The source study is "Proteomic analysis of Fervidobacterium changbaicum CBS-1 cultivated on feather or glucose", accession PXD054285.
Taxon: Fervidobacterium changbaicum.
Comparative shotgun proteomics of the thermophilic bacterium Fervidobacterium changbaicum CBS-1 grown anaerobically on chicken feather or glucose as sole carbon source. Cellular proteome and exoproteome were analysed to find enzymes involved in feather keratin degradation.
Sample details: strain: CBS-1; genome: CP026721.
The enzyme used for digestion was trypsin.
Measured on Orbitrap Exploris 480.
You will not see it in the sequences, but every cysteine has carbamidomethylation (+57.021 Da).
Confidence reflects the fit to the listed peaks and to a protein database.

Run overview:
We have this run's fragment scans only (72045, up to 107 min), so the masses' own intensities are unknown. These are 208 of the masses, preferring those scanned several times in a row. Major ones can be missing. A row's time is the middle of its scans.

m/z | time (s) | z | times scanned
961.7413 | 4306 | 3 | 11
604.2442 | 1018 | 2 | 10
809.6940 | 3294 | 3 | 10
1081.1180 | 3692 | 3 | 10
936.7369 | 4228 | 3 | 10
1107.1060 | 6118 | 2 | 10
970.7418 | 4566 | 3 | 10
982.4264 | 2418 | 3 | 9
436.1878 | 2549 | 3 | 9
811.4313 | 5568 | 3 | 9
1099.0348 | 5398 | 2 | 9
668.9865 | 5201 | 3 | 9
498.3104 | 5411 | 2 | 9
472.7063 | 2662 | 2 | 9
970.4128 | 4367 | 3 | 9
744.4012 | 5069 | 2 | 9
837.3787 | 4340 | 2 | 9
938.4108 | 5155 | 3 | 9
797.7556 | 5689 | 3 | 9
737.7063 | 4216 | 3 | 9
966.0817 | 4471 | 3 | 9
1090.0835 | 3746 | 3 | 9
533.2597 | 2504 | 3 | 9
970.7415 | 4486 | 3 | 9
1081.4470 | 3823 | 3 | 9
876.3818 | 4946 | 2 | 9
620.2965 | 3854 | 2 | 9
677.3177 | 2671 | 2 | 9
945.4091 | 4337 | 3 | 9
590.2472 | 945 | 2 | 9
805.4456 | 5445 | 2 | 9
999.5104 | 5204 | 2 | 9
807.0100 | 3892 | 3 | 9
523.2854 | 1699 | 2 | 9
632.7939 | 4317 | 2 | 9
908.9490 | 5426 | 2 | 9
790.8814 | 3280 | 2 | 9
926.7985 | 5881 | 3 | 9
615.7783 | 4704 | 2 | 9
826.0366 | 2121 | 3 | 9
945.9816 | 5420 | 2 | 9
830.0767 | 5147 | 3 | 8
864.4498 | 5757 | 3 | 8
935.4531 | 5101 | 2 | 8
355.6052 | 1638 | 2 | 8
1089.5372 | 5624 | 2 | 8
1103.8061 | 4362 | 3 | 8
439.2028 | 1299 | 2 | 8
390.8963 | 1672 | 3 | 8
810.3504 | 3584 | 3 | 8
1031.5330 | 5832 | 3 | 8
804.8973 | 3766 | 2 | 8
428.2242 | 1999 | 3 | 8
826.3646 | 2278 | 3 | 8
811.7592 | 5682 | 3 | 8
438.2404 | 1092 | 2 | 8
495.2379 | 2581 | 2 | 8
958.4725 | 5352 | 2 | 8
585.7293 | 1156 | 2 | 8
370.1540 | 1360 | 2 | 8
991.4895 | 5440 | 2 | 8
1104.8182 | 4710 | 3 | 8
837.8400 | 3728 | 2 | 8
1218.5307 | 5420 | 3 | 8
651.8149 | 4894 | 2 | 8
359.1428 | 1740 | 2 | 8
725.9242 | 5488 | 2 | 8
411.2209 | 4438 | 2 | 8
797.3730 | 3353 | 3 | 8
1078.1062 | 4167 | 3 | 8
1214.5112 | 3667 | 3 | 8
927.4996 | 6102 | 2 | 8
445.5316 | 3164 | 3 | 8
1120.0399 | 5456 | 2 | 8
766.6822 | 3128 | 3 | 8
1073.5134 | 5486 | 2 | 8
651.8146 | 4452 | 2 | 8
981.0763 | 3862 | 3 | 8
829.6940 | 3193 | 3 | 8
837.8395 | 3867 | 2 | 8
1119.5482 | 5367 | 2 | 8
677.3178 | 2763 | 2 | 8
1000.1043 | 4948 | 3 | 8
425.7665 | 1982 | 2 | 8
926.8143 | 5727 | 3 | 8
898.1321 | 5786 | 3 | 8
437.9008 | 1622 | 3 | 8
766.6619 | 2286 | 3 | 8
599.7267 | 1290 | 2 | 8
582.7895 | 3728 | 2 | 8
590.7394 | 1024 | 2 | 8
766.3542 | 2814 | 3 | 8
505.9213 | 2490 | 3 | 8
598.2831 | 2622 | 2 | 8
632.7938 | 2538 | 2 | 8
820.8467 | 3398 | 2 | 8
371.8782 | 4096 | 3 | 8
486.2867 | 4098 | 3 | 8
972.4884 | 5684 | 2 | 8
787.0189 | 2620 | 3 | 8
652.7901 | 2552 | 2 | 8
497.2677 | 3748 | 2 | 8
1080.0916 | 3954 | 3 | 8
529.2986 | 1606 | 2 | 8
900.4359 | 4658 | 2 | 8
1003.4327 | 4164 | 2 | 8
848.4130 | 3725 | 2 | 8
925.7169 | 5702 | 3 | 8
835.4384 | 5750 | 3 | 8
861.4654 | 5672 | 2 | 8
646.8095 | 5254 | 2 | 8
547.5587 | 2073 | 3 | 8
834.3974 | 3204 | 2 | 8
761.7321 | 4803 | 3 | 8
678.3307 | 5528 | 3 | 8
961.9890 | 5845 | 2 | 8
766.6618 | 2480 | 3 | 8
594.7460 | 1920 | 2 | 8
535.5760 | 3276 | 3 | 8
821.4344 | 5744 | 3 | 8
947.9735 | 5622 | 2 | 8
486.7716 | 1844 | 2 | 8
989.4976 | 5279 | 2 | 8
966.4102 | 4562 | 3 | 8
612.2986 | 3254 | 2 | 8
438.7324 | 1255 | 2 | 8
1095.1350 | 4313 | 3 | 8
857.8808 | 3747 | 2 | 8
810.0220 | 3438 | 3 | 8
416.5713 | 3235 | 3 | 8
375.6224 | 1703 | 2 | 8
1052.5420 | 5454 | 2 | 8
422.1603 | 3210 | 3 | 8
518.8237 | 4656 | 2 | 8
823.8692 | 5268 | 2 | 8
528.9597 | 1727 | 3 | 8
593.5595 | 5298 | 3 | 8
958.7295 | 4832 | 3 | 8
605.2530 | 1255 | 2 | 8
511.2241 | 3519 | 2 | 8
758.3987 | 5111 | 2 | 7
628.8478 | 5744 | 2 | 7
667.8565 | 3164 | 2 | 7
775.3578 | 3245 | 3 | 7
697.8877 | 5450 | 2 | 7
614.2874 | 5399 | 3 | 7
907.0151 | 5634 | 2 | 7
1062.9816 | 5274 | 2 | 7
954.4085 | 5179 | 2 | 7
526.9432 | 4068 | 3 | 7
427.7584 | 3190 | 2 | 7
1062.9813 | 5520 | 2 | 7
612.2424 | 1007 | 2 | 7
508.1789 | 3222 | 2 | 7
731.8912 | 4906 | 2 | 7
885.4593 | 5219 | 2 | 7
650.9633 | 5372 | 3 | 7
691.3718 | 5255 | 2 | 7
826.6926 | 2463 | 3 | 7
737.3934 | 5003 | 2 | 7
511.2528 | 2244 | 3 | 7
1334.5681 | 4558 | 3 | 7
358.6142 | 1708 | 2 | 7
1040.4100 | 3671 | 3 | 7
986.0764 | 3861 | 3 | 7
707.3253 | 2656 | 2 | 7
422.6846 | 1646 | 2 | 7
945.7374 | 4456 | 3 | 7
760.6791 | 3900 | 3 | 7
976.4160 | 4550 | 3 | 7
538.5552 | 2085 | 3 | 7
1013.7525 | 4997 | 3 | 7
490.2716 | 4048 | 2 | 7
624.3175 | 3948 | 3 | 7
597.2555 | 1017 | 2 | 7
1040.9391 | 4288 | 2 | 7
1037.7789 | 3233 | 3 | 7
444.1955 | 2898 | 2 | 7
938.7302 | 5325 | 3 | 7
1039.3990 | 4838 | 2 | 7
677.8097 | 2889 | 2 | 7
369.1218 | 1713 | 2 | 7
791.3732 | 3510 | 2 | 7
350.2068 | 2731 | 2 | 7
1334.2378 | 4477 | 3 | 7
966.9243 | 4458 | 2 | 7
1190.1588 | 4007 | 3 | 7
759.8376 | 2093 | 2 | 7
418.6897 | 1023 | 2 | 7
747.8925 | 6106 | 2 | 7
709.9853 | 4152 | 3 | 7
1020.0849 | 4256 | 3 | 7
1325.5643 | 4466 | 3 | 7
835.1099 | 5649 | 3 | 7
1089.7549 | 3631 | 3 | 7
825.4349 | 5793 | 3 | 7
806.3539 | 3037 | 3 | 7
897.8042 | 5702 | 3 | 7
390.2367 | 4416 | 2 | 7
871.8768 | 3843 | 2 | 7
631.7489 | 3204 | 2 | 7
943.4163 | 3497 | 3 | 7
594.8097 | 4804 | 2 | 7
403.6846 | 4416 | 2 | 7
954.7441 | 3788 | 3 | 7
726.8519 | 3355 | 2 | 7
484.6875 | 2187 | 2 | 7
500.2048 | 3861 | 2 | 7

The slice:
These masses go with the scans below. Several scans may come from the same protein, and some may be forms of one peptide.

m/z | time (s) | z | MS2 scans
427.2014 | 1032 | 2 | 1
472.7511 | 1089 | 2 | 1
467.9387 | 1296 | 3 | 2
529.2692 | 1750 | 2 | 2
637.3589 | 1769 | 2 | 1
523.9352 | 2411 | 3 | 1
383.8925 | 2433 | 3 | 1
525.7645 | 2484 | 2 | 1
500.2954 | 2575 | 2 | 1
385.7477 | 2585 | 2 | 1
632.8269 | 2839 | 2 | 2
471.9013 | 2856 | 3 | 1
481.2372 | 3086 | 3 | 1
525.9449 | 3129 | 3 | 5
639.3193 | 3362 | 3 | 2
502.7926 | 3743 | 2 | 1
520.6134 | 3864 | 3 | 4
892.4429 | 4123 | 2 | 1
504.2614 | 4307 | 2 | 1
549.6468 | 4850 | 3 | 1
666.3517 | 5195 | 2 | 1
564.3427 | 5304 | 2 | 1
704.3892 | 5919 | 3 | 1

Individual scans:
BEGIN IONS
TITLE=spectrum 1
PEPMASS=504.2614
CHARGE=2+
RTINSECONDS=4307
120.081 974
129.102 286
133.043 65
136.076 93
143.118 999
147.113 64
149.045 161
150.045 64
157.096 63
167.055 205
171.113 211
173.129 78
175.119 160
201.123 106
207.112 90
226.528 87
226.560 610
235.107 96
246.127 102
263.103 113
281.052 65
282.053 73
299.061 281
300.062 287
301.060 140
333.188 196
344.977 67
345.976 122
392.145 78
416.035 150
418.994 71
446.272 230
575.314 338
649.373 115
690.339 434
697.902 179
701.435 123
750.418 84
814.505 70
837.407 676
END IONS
Shortlist:
1. GIFDELGTR, probability 99%
Protein: Adenosyl-chloride synthase (CBS1_01170, A0ABX5QPW5)
Labelled peaks:
mz,ion
120.081,immonium F
143.118,a2+
171.113,b2+
175.119,y1+
235.107,int FD-CO
263.103,int FD
333.188,y3+
392.145,int FDE
446.272,y4+
575.314,y5+
690.339,y6+
837.407,y7+

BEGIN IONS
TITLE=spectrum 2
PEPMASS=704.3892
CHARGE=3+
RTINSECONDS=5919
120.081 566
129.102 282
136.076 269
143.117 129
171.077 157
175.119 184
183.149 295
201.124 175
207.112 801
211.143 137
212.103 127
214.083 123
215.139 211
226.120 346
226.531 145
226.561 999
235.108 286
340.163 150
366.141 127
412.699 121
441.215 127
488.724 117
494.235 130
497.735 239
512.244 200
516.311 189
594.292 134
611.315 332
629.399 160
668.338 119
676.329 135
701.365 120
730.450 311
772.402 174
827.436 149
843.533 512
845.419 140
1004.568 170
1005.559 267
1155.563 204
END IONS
Shortlist:
1. KYYFVAPDNGILTLVLER, probability 90%
Protein: Adenosyl-chloride synthase (CBS1_01170, A0ABX5QPW5)
Labelled peaks:
mz,ion
120.081,immonium F
136.076,immonium Y
175.119,y1+
516.311,y4+
629.399,y5+
701.365,b5+
730.450,y6+
772.402,b6+
843.533,y7+
1155.563,b10+

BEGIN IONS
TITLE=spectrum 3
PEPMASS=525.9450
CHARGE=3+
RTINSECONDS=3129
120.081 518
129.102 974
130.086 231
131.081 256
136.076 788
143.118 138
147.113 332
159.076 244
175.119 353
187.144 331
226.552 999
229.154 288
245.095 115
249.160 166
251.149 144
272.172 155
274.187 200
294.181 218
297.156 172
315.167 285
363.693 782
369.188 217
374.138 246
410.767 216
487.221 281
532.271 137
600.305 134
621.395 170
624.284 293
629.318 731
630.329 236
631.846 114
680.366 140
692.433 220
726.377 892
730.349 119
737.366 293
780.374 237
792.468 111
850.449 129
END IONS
Shortlist:
1. LHPM(+15.99)ELLPPEEVR, probability 99%
Protein: DNA mismatch repair protein MutL (CBS1_07410, A0ABX5QT01)
Labelled peaks:
mz,ion
175.119,y1+
251.149,b2+
274.187,y2+
315.167,y5++
363.693,y6++
369.188,b6++
374.138,int PM(+15.99)E
487.221,int PM(+15.99)EL
532.271,y4+
600.305,int PM(+15.99)ELL
624.284,b5+
629.318,y5+
726.377,y6+
737.366,b6+
850.449,b7+

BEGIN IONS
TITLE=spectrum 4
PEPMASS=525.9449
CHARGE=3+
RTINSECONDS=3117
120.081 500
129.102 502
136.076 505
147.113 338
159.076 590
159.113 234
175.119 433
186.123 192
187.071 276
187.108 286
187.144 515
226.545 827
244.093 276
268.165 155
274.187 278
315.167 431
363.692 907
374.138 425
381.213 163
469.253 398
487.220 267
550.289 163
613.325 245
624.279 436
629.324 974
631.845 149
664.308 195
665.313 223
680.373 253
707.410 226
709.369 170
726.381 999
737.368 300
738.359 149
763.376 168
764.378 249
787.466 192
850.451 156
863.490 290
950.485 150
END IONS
Same precursor as scan 3 and at about the same time. The peaks in common include that scan's b6+, b7+, y1+, y2+, y5+, y5++, y6+ and y6++.
Shortlist:
1. LHPM(+15.99)ELLPPEEVR, probability 99%
Protein: DNA mismatch repair protein MutL (CBS1_07410, A0ABX5QT01)
Labelled peaks:
mz,ion
175.119,y1+
274.187,y2+
315.167,y5++
363.692,y6++
374.138,int PM(+15.99)E
487.220,int PM(+15.99)EL
624.279,b5+
629.324,y5+
709.369,a6+
726.381,y6+
737.368,b6+
850.451,b7+

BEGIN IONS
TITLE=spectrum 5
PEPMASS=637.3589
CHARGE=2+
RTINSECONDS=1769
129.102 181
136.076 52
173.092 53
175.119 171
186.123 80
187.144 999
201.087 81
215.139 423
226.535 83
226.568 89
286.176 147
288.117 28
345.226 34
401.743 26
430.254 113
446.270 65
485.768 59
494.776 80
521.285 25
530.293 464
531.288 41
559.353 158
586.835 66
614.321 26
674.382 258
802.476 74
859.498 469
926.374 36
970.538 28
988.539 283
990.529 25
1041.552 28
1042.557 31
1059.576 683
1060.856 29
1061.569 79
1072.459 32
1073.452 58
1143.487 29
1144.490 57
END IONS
Shortlist:
1. TIAEGKDLTAVR, probability 99%
Protein: DNA mismatch repair protein MutL (CBS1_07410, A0ABX5QT01)
Labelled peaks:
mz,ion
173.092,int TA
175.119,y1+
186.123,int GK
187.144,a2+
201.087,int AE
215.139,b2+
286.176,b3+
345.226,y3+
401.743,y7++
430.254,y8++
446.270,y4+
485.768,y9-H2O++
494.776,y9++
521.285,y10-H2O++
530.293,y10++
559.353,y5+
586.835,y11++
674.382,y6+
802.476,y7+
859.498,y8+
970.538,y9-H2O+
988.539,y9+
1042.557,y10-NH3+
1059.576,y10+

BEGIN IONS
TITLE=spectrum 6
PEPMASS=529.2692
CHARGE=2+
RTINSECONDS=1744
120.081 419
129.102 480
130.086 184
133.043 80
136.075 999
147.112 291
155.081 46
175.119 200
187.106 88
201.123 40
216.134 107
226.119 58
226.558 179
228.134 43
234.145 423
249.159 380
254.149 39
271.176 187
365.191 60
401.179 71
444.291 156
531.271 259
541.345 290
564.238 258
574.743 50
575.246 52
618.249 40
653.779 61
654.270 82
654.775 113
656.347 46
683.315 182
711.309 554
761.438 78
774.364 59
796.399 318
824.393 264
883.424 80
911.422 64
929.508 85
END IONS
Shortlist:
1. RDEYFISK, probability 99%
Protein: DNA mismatch repair protein MutL (CBS1_07410, A0ABX5QT01)
Labelled peaks:
mz,ion
120.081,immonium F
129.102,y1-H2O+
130.086,y1-NH3+
136.075,immonium Y
147.112,y1+
201.123,int IS
216.134,y2-H2O+
234.145,y2+
401.179,b3+
564.238,b4+
683.315,a5+
711.309,b5+
796.399,a6+
824.393,b6+
883.424,y7-H2O+
911.422,b7+

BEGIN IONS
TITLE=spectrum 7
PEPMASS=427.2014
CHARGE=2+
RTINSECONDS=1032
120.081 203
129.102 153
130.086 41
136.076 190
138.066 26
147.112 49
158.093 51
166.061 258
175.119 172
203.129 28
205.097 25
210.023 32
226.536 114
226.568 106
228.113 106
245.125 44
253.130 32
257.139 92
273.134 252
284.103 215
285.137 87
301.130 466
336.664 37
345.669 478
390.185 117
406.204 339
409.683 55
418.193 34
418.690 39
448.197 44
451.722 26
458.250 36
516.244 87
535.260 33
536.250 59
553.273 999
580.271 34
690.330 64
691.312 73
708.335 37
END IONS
Shortlist:
1. YHFGSSR, probability 95%
Protein: Adenosyl-chloride synthase (CBS1_01170, A0ABX5QPW5)
Labelled peaks:
mz,ion
120.081,immonium F
136.076,immonium Y
158.093,y1-NH3+
175.119,y1+
205.097,int FG
245.125,y2-NH3+
257.139,int HF-CO
273.134,a2+
285.137,int HF
301.130,b2+
336.664,y6-H2O++
345.669,y6++
406.204,y4+
418.193,parent-H2O++
418.690,parent-NH3++
448.197,b3+
535.260,y5-H2O+
536.250,y5-NH3+
553.273,y5+
690.330,y6+

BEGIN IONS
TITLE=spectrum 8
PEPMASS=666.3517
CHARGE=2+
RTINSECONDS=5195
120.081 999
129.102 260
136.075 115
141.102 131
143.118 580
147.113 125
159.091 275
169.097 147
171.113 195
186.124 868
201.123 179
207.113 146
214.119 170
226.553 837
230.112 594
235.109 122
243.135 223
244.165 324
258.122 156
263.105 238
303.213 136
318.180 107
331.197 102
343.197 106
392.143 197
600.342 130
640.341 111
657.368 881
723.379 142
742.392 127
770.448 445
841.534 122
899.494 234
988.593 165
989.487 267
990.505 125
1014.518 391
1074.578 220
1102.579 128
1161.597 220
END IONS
Relative to scan 1, this peptide measures about 324.18 Da heavier. The peaks in common include scan 1's b2+. Shifted by that mass: scan 1's y3+ to 657.368 (y6+ here), y4+ to 770.448 (y7+ here), y5+ to 899.494 (y8+ here), y6+ to 1014.518 (y9+ here), y7+ to 1161.597 (y10+ here).
Shortlist:
1. GIFDELGTRLPN, probability 99%
Protein: Adenosyl-chloride synthase (CBS1_01170, A0ABX5QPW5)
Labelled peaks:
mz,ion
120.081,immonium F
143.118,a2+
171.113,b2+
230.112,y2+
243.135,int EL
318.180,b3+
343.197,y3+
392.143,int FDE
600.342,y5+
640.341,y6-NH3+
657.368,y6+
770.448,y7+
899.494,y8+
989.487,b9+
1014.518,y9+
1102.579,b10+
1161.597,y10+

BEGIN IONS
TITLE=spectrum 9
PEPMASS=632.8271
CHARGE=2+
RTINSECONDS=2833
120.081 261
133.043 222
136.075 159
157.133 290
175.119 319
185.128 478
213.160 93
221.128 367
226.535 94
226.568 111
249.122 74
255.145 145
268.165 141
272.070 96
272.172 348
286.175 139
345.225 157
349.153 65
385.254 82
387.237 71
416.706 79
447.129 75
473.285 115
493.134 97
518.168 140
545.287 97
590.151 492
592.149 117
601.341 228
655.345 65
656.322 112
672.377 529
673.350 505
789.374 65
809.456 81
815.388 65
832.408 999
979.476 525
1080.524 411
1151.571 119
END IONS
Shortlist:
1. LATFCAQQGLR, probability 99%
Protein: DNA mismatch repair protein MutL (CBS1_07410, A0ABX5QT01)
Labelled peaks:
mz,ion
120.081,immonium F
133.043,immonium C(cam)
157.133,a2+
175.119,y1+
185.128,b2+
221.128,int TF-CO
249.122,int TF
268.165,b3-H2O+
286.175,b3+
345.225,y3+
416.706,y7++
473.285,y4+
601.341,y5+
655.345,y6-NH3+
672.377,y6+
815.388,y7-NH3+
832.408,y7+
979.476,y8+
1080.524,y9+
1151.571,y10+

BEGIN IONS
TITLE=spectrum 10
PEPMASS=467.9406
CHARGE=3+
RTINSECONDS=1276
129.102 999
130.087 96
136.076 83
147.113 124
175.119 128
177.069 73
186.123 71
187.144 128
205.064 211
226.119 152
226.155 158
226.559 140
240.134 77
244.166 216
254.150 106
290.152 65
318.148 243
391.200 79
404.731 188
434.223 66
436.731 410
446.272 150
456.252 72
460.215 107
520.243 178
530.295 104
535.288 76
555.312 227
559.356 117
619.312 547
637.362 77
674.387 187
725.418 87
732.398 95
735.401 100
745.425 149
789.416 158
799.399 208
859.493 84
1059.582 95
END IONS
Compared with scan 5, the neutral mass is about 128.10 Da heavier. Recurring here: that scan's y1+, y4+, y5+, y6+, y8+, y10+ and y10++.
Shortlist:
1. KTIAEGKDLTAVR, probability 90%
Protein: DNA mismatch repair protein MutL (CBS1_07410, A0ABX5QT01)
Labelled peaks:
mz,ion
175.119,y1+
446.272,y4+
530.295,y10++
559.356,y5+
637.362,y12++
674.387,y6+
859.493,y8+
1059.582,y10+
Probably co-isolated: M(+15.99)GIVEM(+15.99)PK [z=2] - y1+ 147.113, b2+ 205.064, y2+ 244.166, b3+ 318.148, y3+ 391.200, y4+ 520.243, y5+ 619.312, y6+ 732.398, y7+ 789.416

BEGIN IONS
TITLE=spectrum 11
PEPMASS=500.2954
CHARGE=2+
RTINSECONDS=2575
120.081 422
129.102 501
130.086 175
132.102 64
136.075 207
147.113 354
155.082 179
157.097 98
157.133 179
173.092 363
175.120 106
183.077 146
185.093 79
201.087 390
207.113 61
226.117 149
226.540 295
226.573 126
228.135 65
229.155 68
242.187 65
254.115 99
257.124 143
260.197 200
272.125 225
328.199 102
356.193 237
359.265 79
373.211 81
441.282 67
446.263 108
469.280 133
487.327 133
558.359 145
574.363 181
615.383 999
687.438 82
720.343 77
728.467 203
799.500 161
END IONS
Shortlist:
1. EAALGAGAVIK, probability 99%
Protein: DNA mismatch repair protein MutL (CBS1_07410, A0ABX5QT01)
Labelled peaks:
mz,ion
129.102,y1-H2O+
130.086,y1-NH3+
147.113,y1+
173.092,a2+
183.077,b2-H2O+
201.087,b2+
228.135,int GAV
242.187,y2-H2O+
254.115,b3-H2O+
257.124,int GAGA
260.197,y2+
272.125,b3+
359.265,y3+
487.327,y5+
558.359,y6+
615.383,y7+
728.467,y8+
799.500,y9+

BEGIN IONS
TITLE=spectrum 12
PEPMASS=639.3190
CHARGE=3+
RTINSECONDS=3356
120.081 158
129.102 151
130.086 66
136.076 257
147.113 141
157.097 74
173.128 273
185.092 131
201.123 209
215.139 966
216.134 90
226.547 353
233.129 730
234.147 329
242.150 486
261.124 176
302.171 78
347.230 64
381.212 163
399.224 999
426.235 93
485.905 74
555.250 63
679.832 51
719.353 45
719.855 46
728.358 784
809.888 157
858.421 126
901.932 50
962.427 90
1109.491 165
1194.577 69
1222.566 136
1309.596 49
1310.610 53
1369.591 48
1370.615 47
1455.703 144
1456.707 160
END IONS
Shortlist:
1. ISPYPATERDEYFISK, probability 99%
Protein: DNA mismatch repair protein MutL (CBS1_07410, A0ABX5QT01)
Labelled peaks:
mz,ion
120.081,immonium F
129.102,y1-H2O+
130.086,y1-NH3+
136.076,immonium Y
147.113,y1+
173.128,a2+
201.123,b2+
216.134,y2-H2O+
234.147,y2+
347.230,y3+
679.832,y11++
719.353,y12-H2O++
719.855,y12-NH3++
728.358,y12++
809.888,y13++
858.421,y14++
901.932,y15++
1455.703,y12+
1456.707,y12+ M+1

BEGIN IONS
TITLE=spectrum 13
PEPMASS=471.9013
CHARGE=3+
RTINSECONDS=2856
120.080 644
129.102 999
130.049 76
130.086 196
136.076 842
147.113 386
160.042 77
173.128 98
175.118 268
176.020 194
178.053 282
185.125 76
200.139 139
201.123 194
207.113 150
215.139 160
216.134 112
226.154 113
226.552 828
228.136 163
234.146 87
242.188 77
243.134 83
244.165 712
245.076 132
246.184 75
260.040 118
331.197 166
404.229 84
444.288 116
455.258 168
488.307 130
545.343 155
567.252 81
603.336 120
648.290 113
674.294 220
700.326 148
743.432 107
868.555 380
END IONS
Shortlist:
1. KQFEDYDELVK, probability 99%
Protein: DNA mismatch repair protein MutL (CBS1_07410, A0ABX5QT01)
Labelled peaks:
mz,ion
120.080,b2-H2O++
129.102,y1-H2O+
130.086,y1-NH3+
136.076,immonium Y
147.113,y1+
246.184,y2+
404.229,b3+
488.307,y4+
603.336,y5+

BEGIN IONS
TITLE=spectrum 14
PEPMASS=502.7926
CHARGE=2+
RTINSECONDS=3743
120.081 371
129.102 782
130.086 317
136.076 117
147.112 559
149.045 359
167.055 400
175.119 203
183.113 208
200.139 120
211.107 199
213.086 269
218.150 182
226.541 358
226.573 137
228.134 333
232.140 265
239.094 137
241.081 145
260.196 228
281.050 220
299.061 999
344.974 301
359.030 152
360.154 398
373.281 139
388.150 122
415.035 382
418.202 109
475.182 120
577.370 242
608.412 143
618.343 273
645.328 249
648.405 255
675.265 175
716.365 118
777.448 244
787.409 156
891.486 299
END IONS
Shortlist:
1. LNEAGFLIK, probability 99%
Protein: Glycosyl transferase family 1 (CBS1_08750, A0ABX5QV14)
Labelled peaks:
mz,ion
120.081,immonium F
129.102,y1-H2O+
130.086,y1-NH3+
147.112,y1+
200.139,a2+
211.107,b2-NH3+
228.134,b2+
260.196,y2+
373.281,y3+
577.370,y5+
648.405,y6+
777.448,y7+
891.486,y8+
Probably co-isolated: AVKIPVIAAGGIADGR [z=3] - y1+ 175.119, y2+ 232.140, y4+ 418.202, b6+ 608.412, y7+ 645.328, y8+ 716.365, y9+ 787.409

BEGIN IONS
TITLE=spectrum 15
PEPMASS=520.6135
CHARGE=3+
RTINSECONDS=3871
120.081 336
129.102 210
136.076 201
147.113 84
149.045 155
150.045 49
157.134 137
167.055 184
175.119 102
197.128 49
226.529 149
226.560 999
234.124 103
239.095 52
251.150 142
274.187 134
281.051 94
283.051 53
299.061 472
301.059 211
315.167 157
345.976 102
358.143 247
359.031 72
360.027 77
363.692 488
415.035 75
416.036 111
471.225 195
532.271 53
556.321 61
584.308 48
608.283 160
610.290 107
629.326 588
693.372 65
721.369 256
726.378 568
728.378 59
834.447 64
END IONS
Relative to scan 4, this peptide measures about 15.99 Da lighter. Shared peaks include scan 4's y1+, y2+, y5+, y5++, y6+ and y6++. Shifted by that mass: scan 4's b5+ to 608.283, b6+ to 721.369, b7+ to 834.447.
Shortlist:
1. LHPMELLPPEEVR, probability 99%
Protein: DNA mismatch repair protein MutL (CBS1_07410, A0ABX5QT01)
Labelled peaks:
mz,ion
175.119,y1+
251.150,b2+
274.187,y2+
315.167,y5++
358.143,int PME
363.692,y6++
471.225,int PMEL
532.271,y4+
584.308,int PMELL
608.283,b5+
629.326,y5+
693.372,a6+
721.369,b6+
726.378,y6+
834.447,b7+

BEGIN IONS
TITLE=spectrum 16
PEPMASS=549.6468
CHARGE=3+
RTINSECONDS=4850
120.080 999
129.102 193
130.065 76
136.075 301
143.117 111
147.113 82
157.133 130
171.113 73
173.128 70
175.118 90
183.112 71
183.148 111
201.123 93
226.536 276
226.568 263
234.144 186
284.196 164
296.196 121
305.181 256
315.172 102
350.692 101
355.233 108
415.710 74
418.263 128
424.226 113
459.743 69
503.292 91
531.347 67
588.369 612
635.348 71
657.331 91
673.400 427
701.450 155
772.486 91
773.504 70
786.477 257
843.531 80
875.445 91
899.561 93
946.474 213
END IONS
Shortlist:
1. DKHYIFAAIGLIASK, probability 99%
Protein: DNA mismatch repair protein MutL (CBS1_07410, A0ABX5QT01)
Labelled peaks:
mz,ion
120.080,immonium F
129.102,y1-H2O+
136.075,immonium Y
143.117,int IG-CO
147.113,y1+
171.113,int IG
201.123,y4-NH3++
234.144,y2+
284.196,int IGL
305.181,y3+
355.233,int AIGL
418.263,y4+
531.347,y5+
588.369,y6+
657.331,b5+
701.450,y7+
772.486,y8+
843.531,y9+
875.445,b7+
946.474,b8+
Probably co-isolated: VTILGLGTIGR [z=2] - y1+ 175.118, y5+ 503.292, y7+ 673.400, y8+ 786.477, y9+ 899.561

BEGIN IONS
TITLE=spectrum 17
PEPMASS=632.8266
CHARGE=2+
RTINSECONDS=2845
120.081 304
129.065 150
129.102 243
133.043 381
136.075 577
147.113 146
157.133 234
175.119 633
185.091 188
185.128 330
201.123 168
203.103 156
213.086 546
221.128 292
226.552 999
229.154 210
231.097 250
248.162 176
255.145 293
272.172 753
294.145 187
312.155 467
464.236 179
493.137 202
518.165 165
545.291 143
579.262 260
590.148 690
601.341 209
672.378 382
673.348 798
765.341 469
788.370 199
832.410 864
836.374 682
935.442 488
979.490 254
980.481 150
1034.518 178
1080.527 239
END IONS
The same precursor as scan 9 and at about the same time. Recurring here: scan 9's b2+, y1+, y5+, y6+, y7+ and y9+.
Shortlist:
1. LATFCAQQGLR, probability 99%
Protein: DNA mismatch repair protein MutL (CBS1_07410, A0ABX5QT01)
Labelled peaks:
mz,ion
120.081,immonium F
133.043,immonium C(cam)
157.133,a2+
175.119,y1+
185.128,b2+
601.341,y5+
672.378,y6+
832.410,y7+
1080.527,y9+

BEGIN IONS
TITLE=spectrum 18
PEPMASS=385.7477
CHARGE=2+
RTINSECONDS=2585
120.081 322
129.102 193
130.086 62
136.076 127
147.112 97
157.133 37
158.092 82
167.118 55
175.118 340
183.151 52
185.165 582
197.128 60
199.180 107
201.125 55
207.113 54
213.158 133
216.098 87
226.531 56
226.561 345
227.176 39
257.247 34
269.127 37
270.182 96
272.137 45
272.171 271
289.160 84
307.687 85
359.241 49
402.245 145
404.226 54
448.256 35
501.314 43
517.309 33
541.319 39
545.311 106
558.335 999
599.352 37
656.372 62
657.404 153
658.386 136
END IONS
Shortlist:
1. IVGKTPR, probability 95%
Protein: Glycosyl transferase family 1 (CBS1_08750, A0ABX5QV14)
Labelled peaks:
mz,ion
158.092,y1-NH3+
175.118,y1+
185.165,a2+
213.158,b2+
270.182,b3+
272.171,y2+
501.314,y4+
558.335,y5+
657.404,y6+

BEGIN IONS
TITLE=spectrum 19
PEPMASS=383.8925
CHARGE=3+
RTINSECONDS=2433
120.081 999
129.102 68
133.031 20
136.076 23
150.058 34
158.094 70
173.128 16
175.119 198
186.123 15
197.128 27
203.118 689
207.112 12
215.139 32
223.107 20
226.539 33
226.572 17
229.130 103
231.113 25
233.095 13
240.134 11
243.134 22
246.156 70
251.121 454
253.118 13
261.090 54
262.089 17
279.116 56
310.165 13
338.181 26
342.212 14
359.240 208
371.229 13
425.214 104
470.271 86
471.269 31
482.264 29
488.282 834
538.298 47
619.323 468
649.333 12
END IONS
Shortlist:
1. LKELQISYR, probability 95%
Protein: Cell division protein ZapA (CBS1_04870, A0ABX5QRQ8)
Labelled peaks:
mz,ion
136.076,immonium Y
158.094,y1-NH3+
175.119,y1+
338.181,y2+
371.229,b3+
425.214,y3+
488.282,b8++
538.298,y4+
649.333,y5-NH3+

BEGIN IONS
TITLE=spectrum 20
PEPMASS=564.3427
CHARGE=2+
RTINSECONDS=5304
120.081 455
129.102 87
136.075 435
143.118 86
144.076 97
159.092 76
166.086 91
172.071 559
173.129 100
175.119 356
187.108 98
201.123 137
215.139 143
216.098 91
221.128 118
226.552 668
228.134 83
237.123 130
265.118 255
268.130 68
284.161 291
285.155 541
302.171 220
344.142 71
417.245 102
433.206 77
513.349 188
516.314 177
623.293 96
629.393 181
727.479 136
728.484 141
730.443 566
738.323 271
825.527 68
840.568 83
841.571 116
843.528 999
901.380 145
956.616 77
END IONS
Against scan 2, the neutral mass is about 983.47 Da lighter. Recurring here: that scan's y1+, y4+, y5+, y6+ and y7+.
Shortlist:
1. NGILTLVLER, probability 99%
Protein: Adenosyl-chloride synthase (CBS1_01170, A0ABX5QPW5)
Labelled peaks:
mz,ion
144.076,a2+
172.071,b2+
175.119,y1+
215.139,int LT
268.130,b3-NH3+
285.155,b3+
417.245,y3+
516.314,y4+
629.393,y5+
730.443,y6+
843.528,y7+
956.616,y8+

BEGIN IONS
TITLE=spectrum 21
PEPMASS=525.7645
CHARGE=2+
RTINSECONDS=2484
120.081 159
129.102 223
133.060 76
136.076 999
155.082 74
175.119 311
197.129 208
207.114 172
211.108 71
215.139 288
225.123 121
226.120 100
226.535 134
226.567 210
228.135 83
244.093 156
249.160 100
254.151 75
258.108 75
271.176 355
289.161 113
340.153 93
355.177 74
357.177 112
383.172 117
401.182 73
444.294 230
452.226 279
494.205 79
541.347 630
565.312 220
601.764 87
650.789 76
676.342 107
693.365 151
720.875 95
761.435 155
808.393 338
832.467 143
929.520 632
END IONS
Shortlist:
1. ELDQLYNR, probability 99%
Protein: Cell division protein ZapA (CBS1_04870, A0ABX5QRQ8)
Labelled peaks:
mz,ion
136.076,immonium Y
175.119,y1+
215.139,a2+
225.123,b2-H2O+
289.161,y2+
340.153,b3-H2O+
357.177,int LDQ
452.226,y3+
565.312,y4+
676.342,y5-NH3+
693.365,y5+
808.393,y6+

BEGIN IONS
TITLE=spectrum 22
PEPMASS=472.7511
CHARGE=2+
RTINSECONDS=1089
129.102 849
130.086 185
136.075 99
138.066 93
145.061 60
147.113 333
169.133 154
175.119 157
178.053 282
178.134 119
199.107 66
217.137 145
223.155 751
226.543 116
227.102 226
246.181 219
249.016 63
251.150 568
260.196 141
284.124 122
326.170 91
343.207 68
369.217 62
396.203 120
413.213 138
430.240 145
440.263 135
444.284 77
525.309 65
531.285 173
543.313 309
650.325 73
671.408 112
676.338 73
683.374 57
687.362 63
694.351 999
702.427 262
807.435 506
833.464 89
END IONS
Shortlist:
1. HLYTPTGR, probability 99%
Protein: DNA mismatch repair protein MutL (CBS1_07410, A0ABX5QT01)
Labelled peaks:
mz,ion
136.075,immonium Y
175.119,y1+
199.107,int TP
223.155,a2+
251.150,b2+
396.203,b3-H2O+
413.213,y4-NH3+
430.240,y4+
531.285,y5+
676.338,y6-H2O+
694.351,y6+
807.435,y7+

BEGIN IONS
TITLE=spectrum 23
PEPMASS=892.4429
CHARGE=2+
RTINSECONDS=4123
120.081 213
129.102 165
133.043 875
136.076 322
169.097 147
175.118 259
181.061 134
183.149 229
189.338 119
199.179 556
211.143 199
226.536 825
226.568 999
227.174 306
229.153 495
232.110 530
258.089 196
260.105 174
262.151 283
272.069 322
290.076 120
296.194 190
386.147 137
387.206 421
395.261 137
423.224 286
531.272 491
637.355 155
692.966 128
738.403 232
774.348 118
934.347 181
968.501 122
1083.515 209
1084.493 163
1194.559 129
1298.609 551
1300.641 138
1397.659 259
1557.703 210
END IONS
Shortlist:
1. IICVSQDTETTIFEK, probability 99%
Protein: Glycosyl transferase family 1 (CBS1_08750, A0ABX5QV14)
Labelled peaks:
mz,ion
120.081,immonium F
129.102,y1-H2O+
133.043,immonium C(cam)
199.179,a2+
227.174,b2+
387.206,b3+
423.224,y3+
637.355,y5+
738.403,y6+
968.501,y8+
1083.515,y9+
1194.559,y10-NH3+
1298.609,y11+
1397.659,y12+
1557.703,y13+

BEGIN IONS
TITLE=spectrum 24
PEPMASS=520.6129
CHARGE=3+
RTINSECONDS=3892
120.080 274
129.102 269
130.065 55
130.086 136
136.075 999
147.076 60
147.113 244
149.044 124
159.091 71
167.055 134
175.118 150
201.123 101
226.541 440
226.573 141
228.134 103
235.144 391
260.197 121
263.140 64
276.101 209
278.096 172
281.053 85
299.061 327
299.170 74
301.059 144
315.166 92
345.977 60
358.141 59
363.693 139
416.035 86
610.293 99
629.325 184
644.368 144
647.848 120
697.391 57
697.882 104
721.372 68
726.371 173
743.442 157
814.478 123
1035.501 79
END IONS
Same precursor as scan 15 and at about the same time. The peaks in common include scan 15's b6+, y1+, y5+, y5++, y6+ and y6++.
Shortlist:
1. LHPMELLPPEEVR, probability 90%
Protein: DNA mismatch repair protein MutL (CBS1_07410, A0ABX5QT01)
Labelled peaks:
mz,ion
175.118,y1+
315.166,y5++
363.693,y6++
629.325,y5+
721.372,b6+
726.371,y6+

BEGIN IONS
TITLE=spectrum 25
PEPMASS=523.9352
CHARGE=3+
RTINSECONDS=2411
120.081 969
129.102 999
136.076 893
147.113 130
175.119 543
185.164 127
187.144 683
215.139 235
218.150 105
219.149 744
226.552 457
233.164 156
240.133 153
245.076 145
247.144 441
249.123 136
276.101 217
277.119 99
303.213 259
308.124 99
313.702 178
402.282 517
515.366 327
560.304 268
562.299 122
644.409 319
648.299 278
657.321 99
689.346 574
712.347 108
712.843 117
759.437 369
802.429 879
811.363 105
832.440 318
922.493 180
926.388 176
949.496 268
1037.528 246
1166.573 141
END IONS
Relative to scan 13, the neutral mass is about 156.10 Da heavier. Shifted by that mass: that scan's y1+ to 303.213 (y2+ here), y2+ to 402.282 (y3+ here), y4+ to 644.409 (y5+ here), y5+ to 759.437 (y6+ here).
Shortlist:
1. KQFEDYDELVKR, probability 99%
Protein: DNA mismatch repair protein MutL (CBS1_07410, A0ABX5QT01)
Labelled peaks:
mz,ion
120.081,b2-H2O++
136.076,immonium Y
175.119,y1+
240.133,b2-NH3+
245.076,int ED
249.123,int FE-CO
277.119,int FE
303.213,y2+
313.702,y5-H2O++
402.282,y3+
515.366,y4+
644.409,y5+
648.299,b5+
657.321,y10++
712.347,y11-H2O++
712.843,y11-NH3++
759.437,y6+
811.363,b6+
922.493,y7+
926.388,b7+
1037.528,y8+
1166.573,y9+
Probably co-isolated: VFIEGQEVK [z=2] - y1+ 147.113, b2+ 247.144, y5+ 560.304, y6+ 689.346, y7+ 802.429, y8+ 949.496

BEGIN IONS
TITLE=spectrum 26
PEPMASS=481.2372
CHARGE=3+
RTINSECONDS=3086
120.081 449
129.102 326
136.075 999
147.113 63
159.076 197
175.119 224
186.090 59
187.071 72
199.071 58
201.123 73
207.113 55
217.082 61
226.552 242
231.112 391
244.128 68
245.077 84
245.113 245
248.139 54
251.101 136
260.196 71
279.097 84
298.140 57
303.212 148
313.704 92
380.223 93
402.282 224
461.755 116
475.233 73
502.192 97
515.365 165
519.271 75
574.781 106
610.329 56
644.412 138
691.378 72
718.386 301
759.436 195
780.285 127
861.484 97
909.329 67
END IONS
Against scan 25, the neutral mass is about 128.09 Da lighter. The peaks in common include that scan's y1+, y2+, y3+, y4+, y5+ and y6+.
Shortlist:
1. QFEDYDELVKR, probability 99%
Protein: DNA mismatch repair protein MutL (CBS1_07410, A0ABX5QT01)
Labelled peaks:
mz,ion
120.081,immonium F
136.075,immonium Y
175.119,y1+
217.082,int ED-CO
245.077,int ED
248.139,a2+
251.101,int DY-CO
279.097,int DY
303.212,y2+
313.704,y5-H2O++
380.223,y6++
402.282,y3+
461.755,y7++
475.233,parent-H2O+++
502.192,b4-H2O+
515.365,y4+
519.271,y8++
574.781,y9-H2O++
644.412,y5+
759.436,y6+
780.285,b6-H2O+
909.329,b7-H2O+

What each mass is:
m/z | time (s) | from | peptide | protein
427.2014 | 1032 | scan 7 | YHFGSSR | Adenosyl-chloride synthase (A0ABX5QPW5)
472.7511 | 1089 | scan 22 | HLYTPTGR | DNA mismatch repair protein MutL (A0ABX5QT01)
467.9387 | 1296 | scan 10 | KTIAEGKDLTAVR | DNA mismatch repair protein MutL (A0ABX5QT01)
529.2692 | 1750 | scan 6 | RDEYFISK | DNA mismatch repair protein MutL (A0ABX5QT01)
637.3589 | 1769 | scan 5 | TIAEGKDLTAVR | DNA mismatch repair protein MutL (A0ABX5QT01)
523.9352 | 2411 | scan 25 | KQFEDYDELVKR | DNA mismatch repair protein MutL (A0ABX5QT01)
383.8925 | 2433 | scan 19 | LKELQISYR | Cell division protein ZapA (A0ABX5QRQ8)
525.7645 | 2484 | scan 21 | ELDQLYNR | Cell division protein ZapA (A0ABX5QRQ8)
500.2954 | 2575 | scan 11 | EAALGAGAVIK | DNA mismatch repair protein MutL (A0ABX5QT01)
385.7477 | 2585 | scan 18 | IVGKTPR | Glycosyl transferase family 1 (A0ABX5QV14)
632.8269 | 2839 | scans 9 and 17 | LATFCAQQGLR | DNA mismatch repair protein MutL (A0ABX5QT01)
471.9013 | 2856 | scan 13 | KQFEDYDELVK | DNA mismatch repair protein MutL (A0ABX5QT01)
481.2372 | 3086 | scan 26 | QFEDYDELVKR | DNA mismatch repair protein MutL (A0ABX5QT01)
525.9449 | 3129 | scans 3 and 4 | LHPM(+15.99)ELLPPEEVR | DNA mismatch repair protein MutL (A0ABX5QT01)
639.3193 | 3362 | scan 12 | ISPYPATERDEYFISK | DNA mismatch repair protein MutL (A0ABX5QT01)
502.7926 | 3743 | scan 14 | LNEAGFLIK | Glycosyl transferase family 1 (A0ABX5QV14)
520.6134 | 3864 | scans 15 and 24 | LHPMELLPPEEVR | DNA mismatch repair protein MutL (A0ABX5QT01)
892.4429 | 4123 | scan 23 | IICVSQDTETTIFEK | Glycosyl transferase family 1 (A0ABX5QV14)
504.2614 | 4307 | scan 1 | GIFDELGTR | Adenosyl-chloride synthase (A0ABX5QPW5)
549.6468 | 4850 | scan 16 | DKHYIFAAIGLIASK | DNA mismatch repair protein MutL (A0ABX5QT01)
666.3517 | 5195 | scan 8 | GIFDELGTRLPN | Adenosyl-chloride synthase (A0ABX5QPW5)
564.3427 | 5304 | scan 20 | NGILTLVLER | Adenosyl-chloride synthase (A0ABX5QPW5)
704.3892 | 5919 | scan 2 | KYYFVAPDNGILTLVLER | Adenosyl-chloride synthase (A0ABX5QPW5)

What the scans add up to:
- Scans 1, 2, 7, 8 and 20: 5 peptides of Adenosyl-chloride synthase (CBS1_01170, A0ABX5QPW5). These scans cover residues 82-99, 113-119 and 137-148 of its 252 residues.
- Scans 3, 4, 5, 6, 9, 10, 11, 12, 13, 15, 16, 17, 22, 24, 25 and 26: 12 peptides of DNA mismatch repair protein MutL (CBS1_07410, A0ABX5QT01). These scans cover residues 95-105, 310-348, 356-376, 404-416 and 420-434 of its 451 residues.
- Scans 14, 18 and 23: 3 peptides of Glycosyl transferase family 1 (CBS1_08750, A0ABX5QV14). These scans cover residues 153-167, 196-202 and 215-223 of its 362 residues.
- Scans 19 and 21: 2 peptides of Cell division protein ZapA (CBS1_04870, A0ABX5QRQ8). These scans cover residues 31-39 and 68-75 of its 84 residues.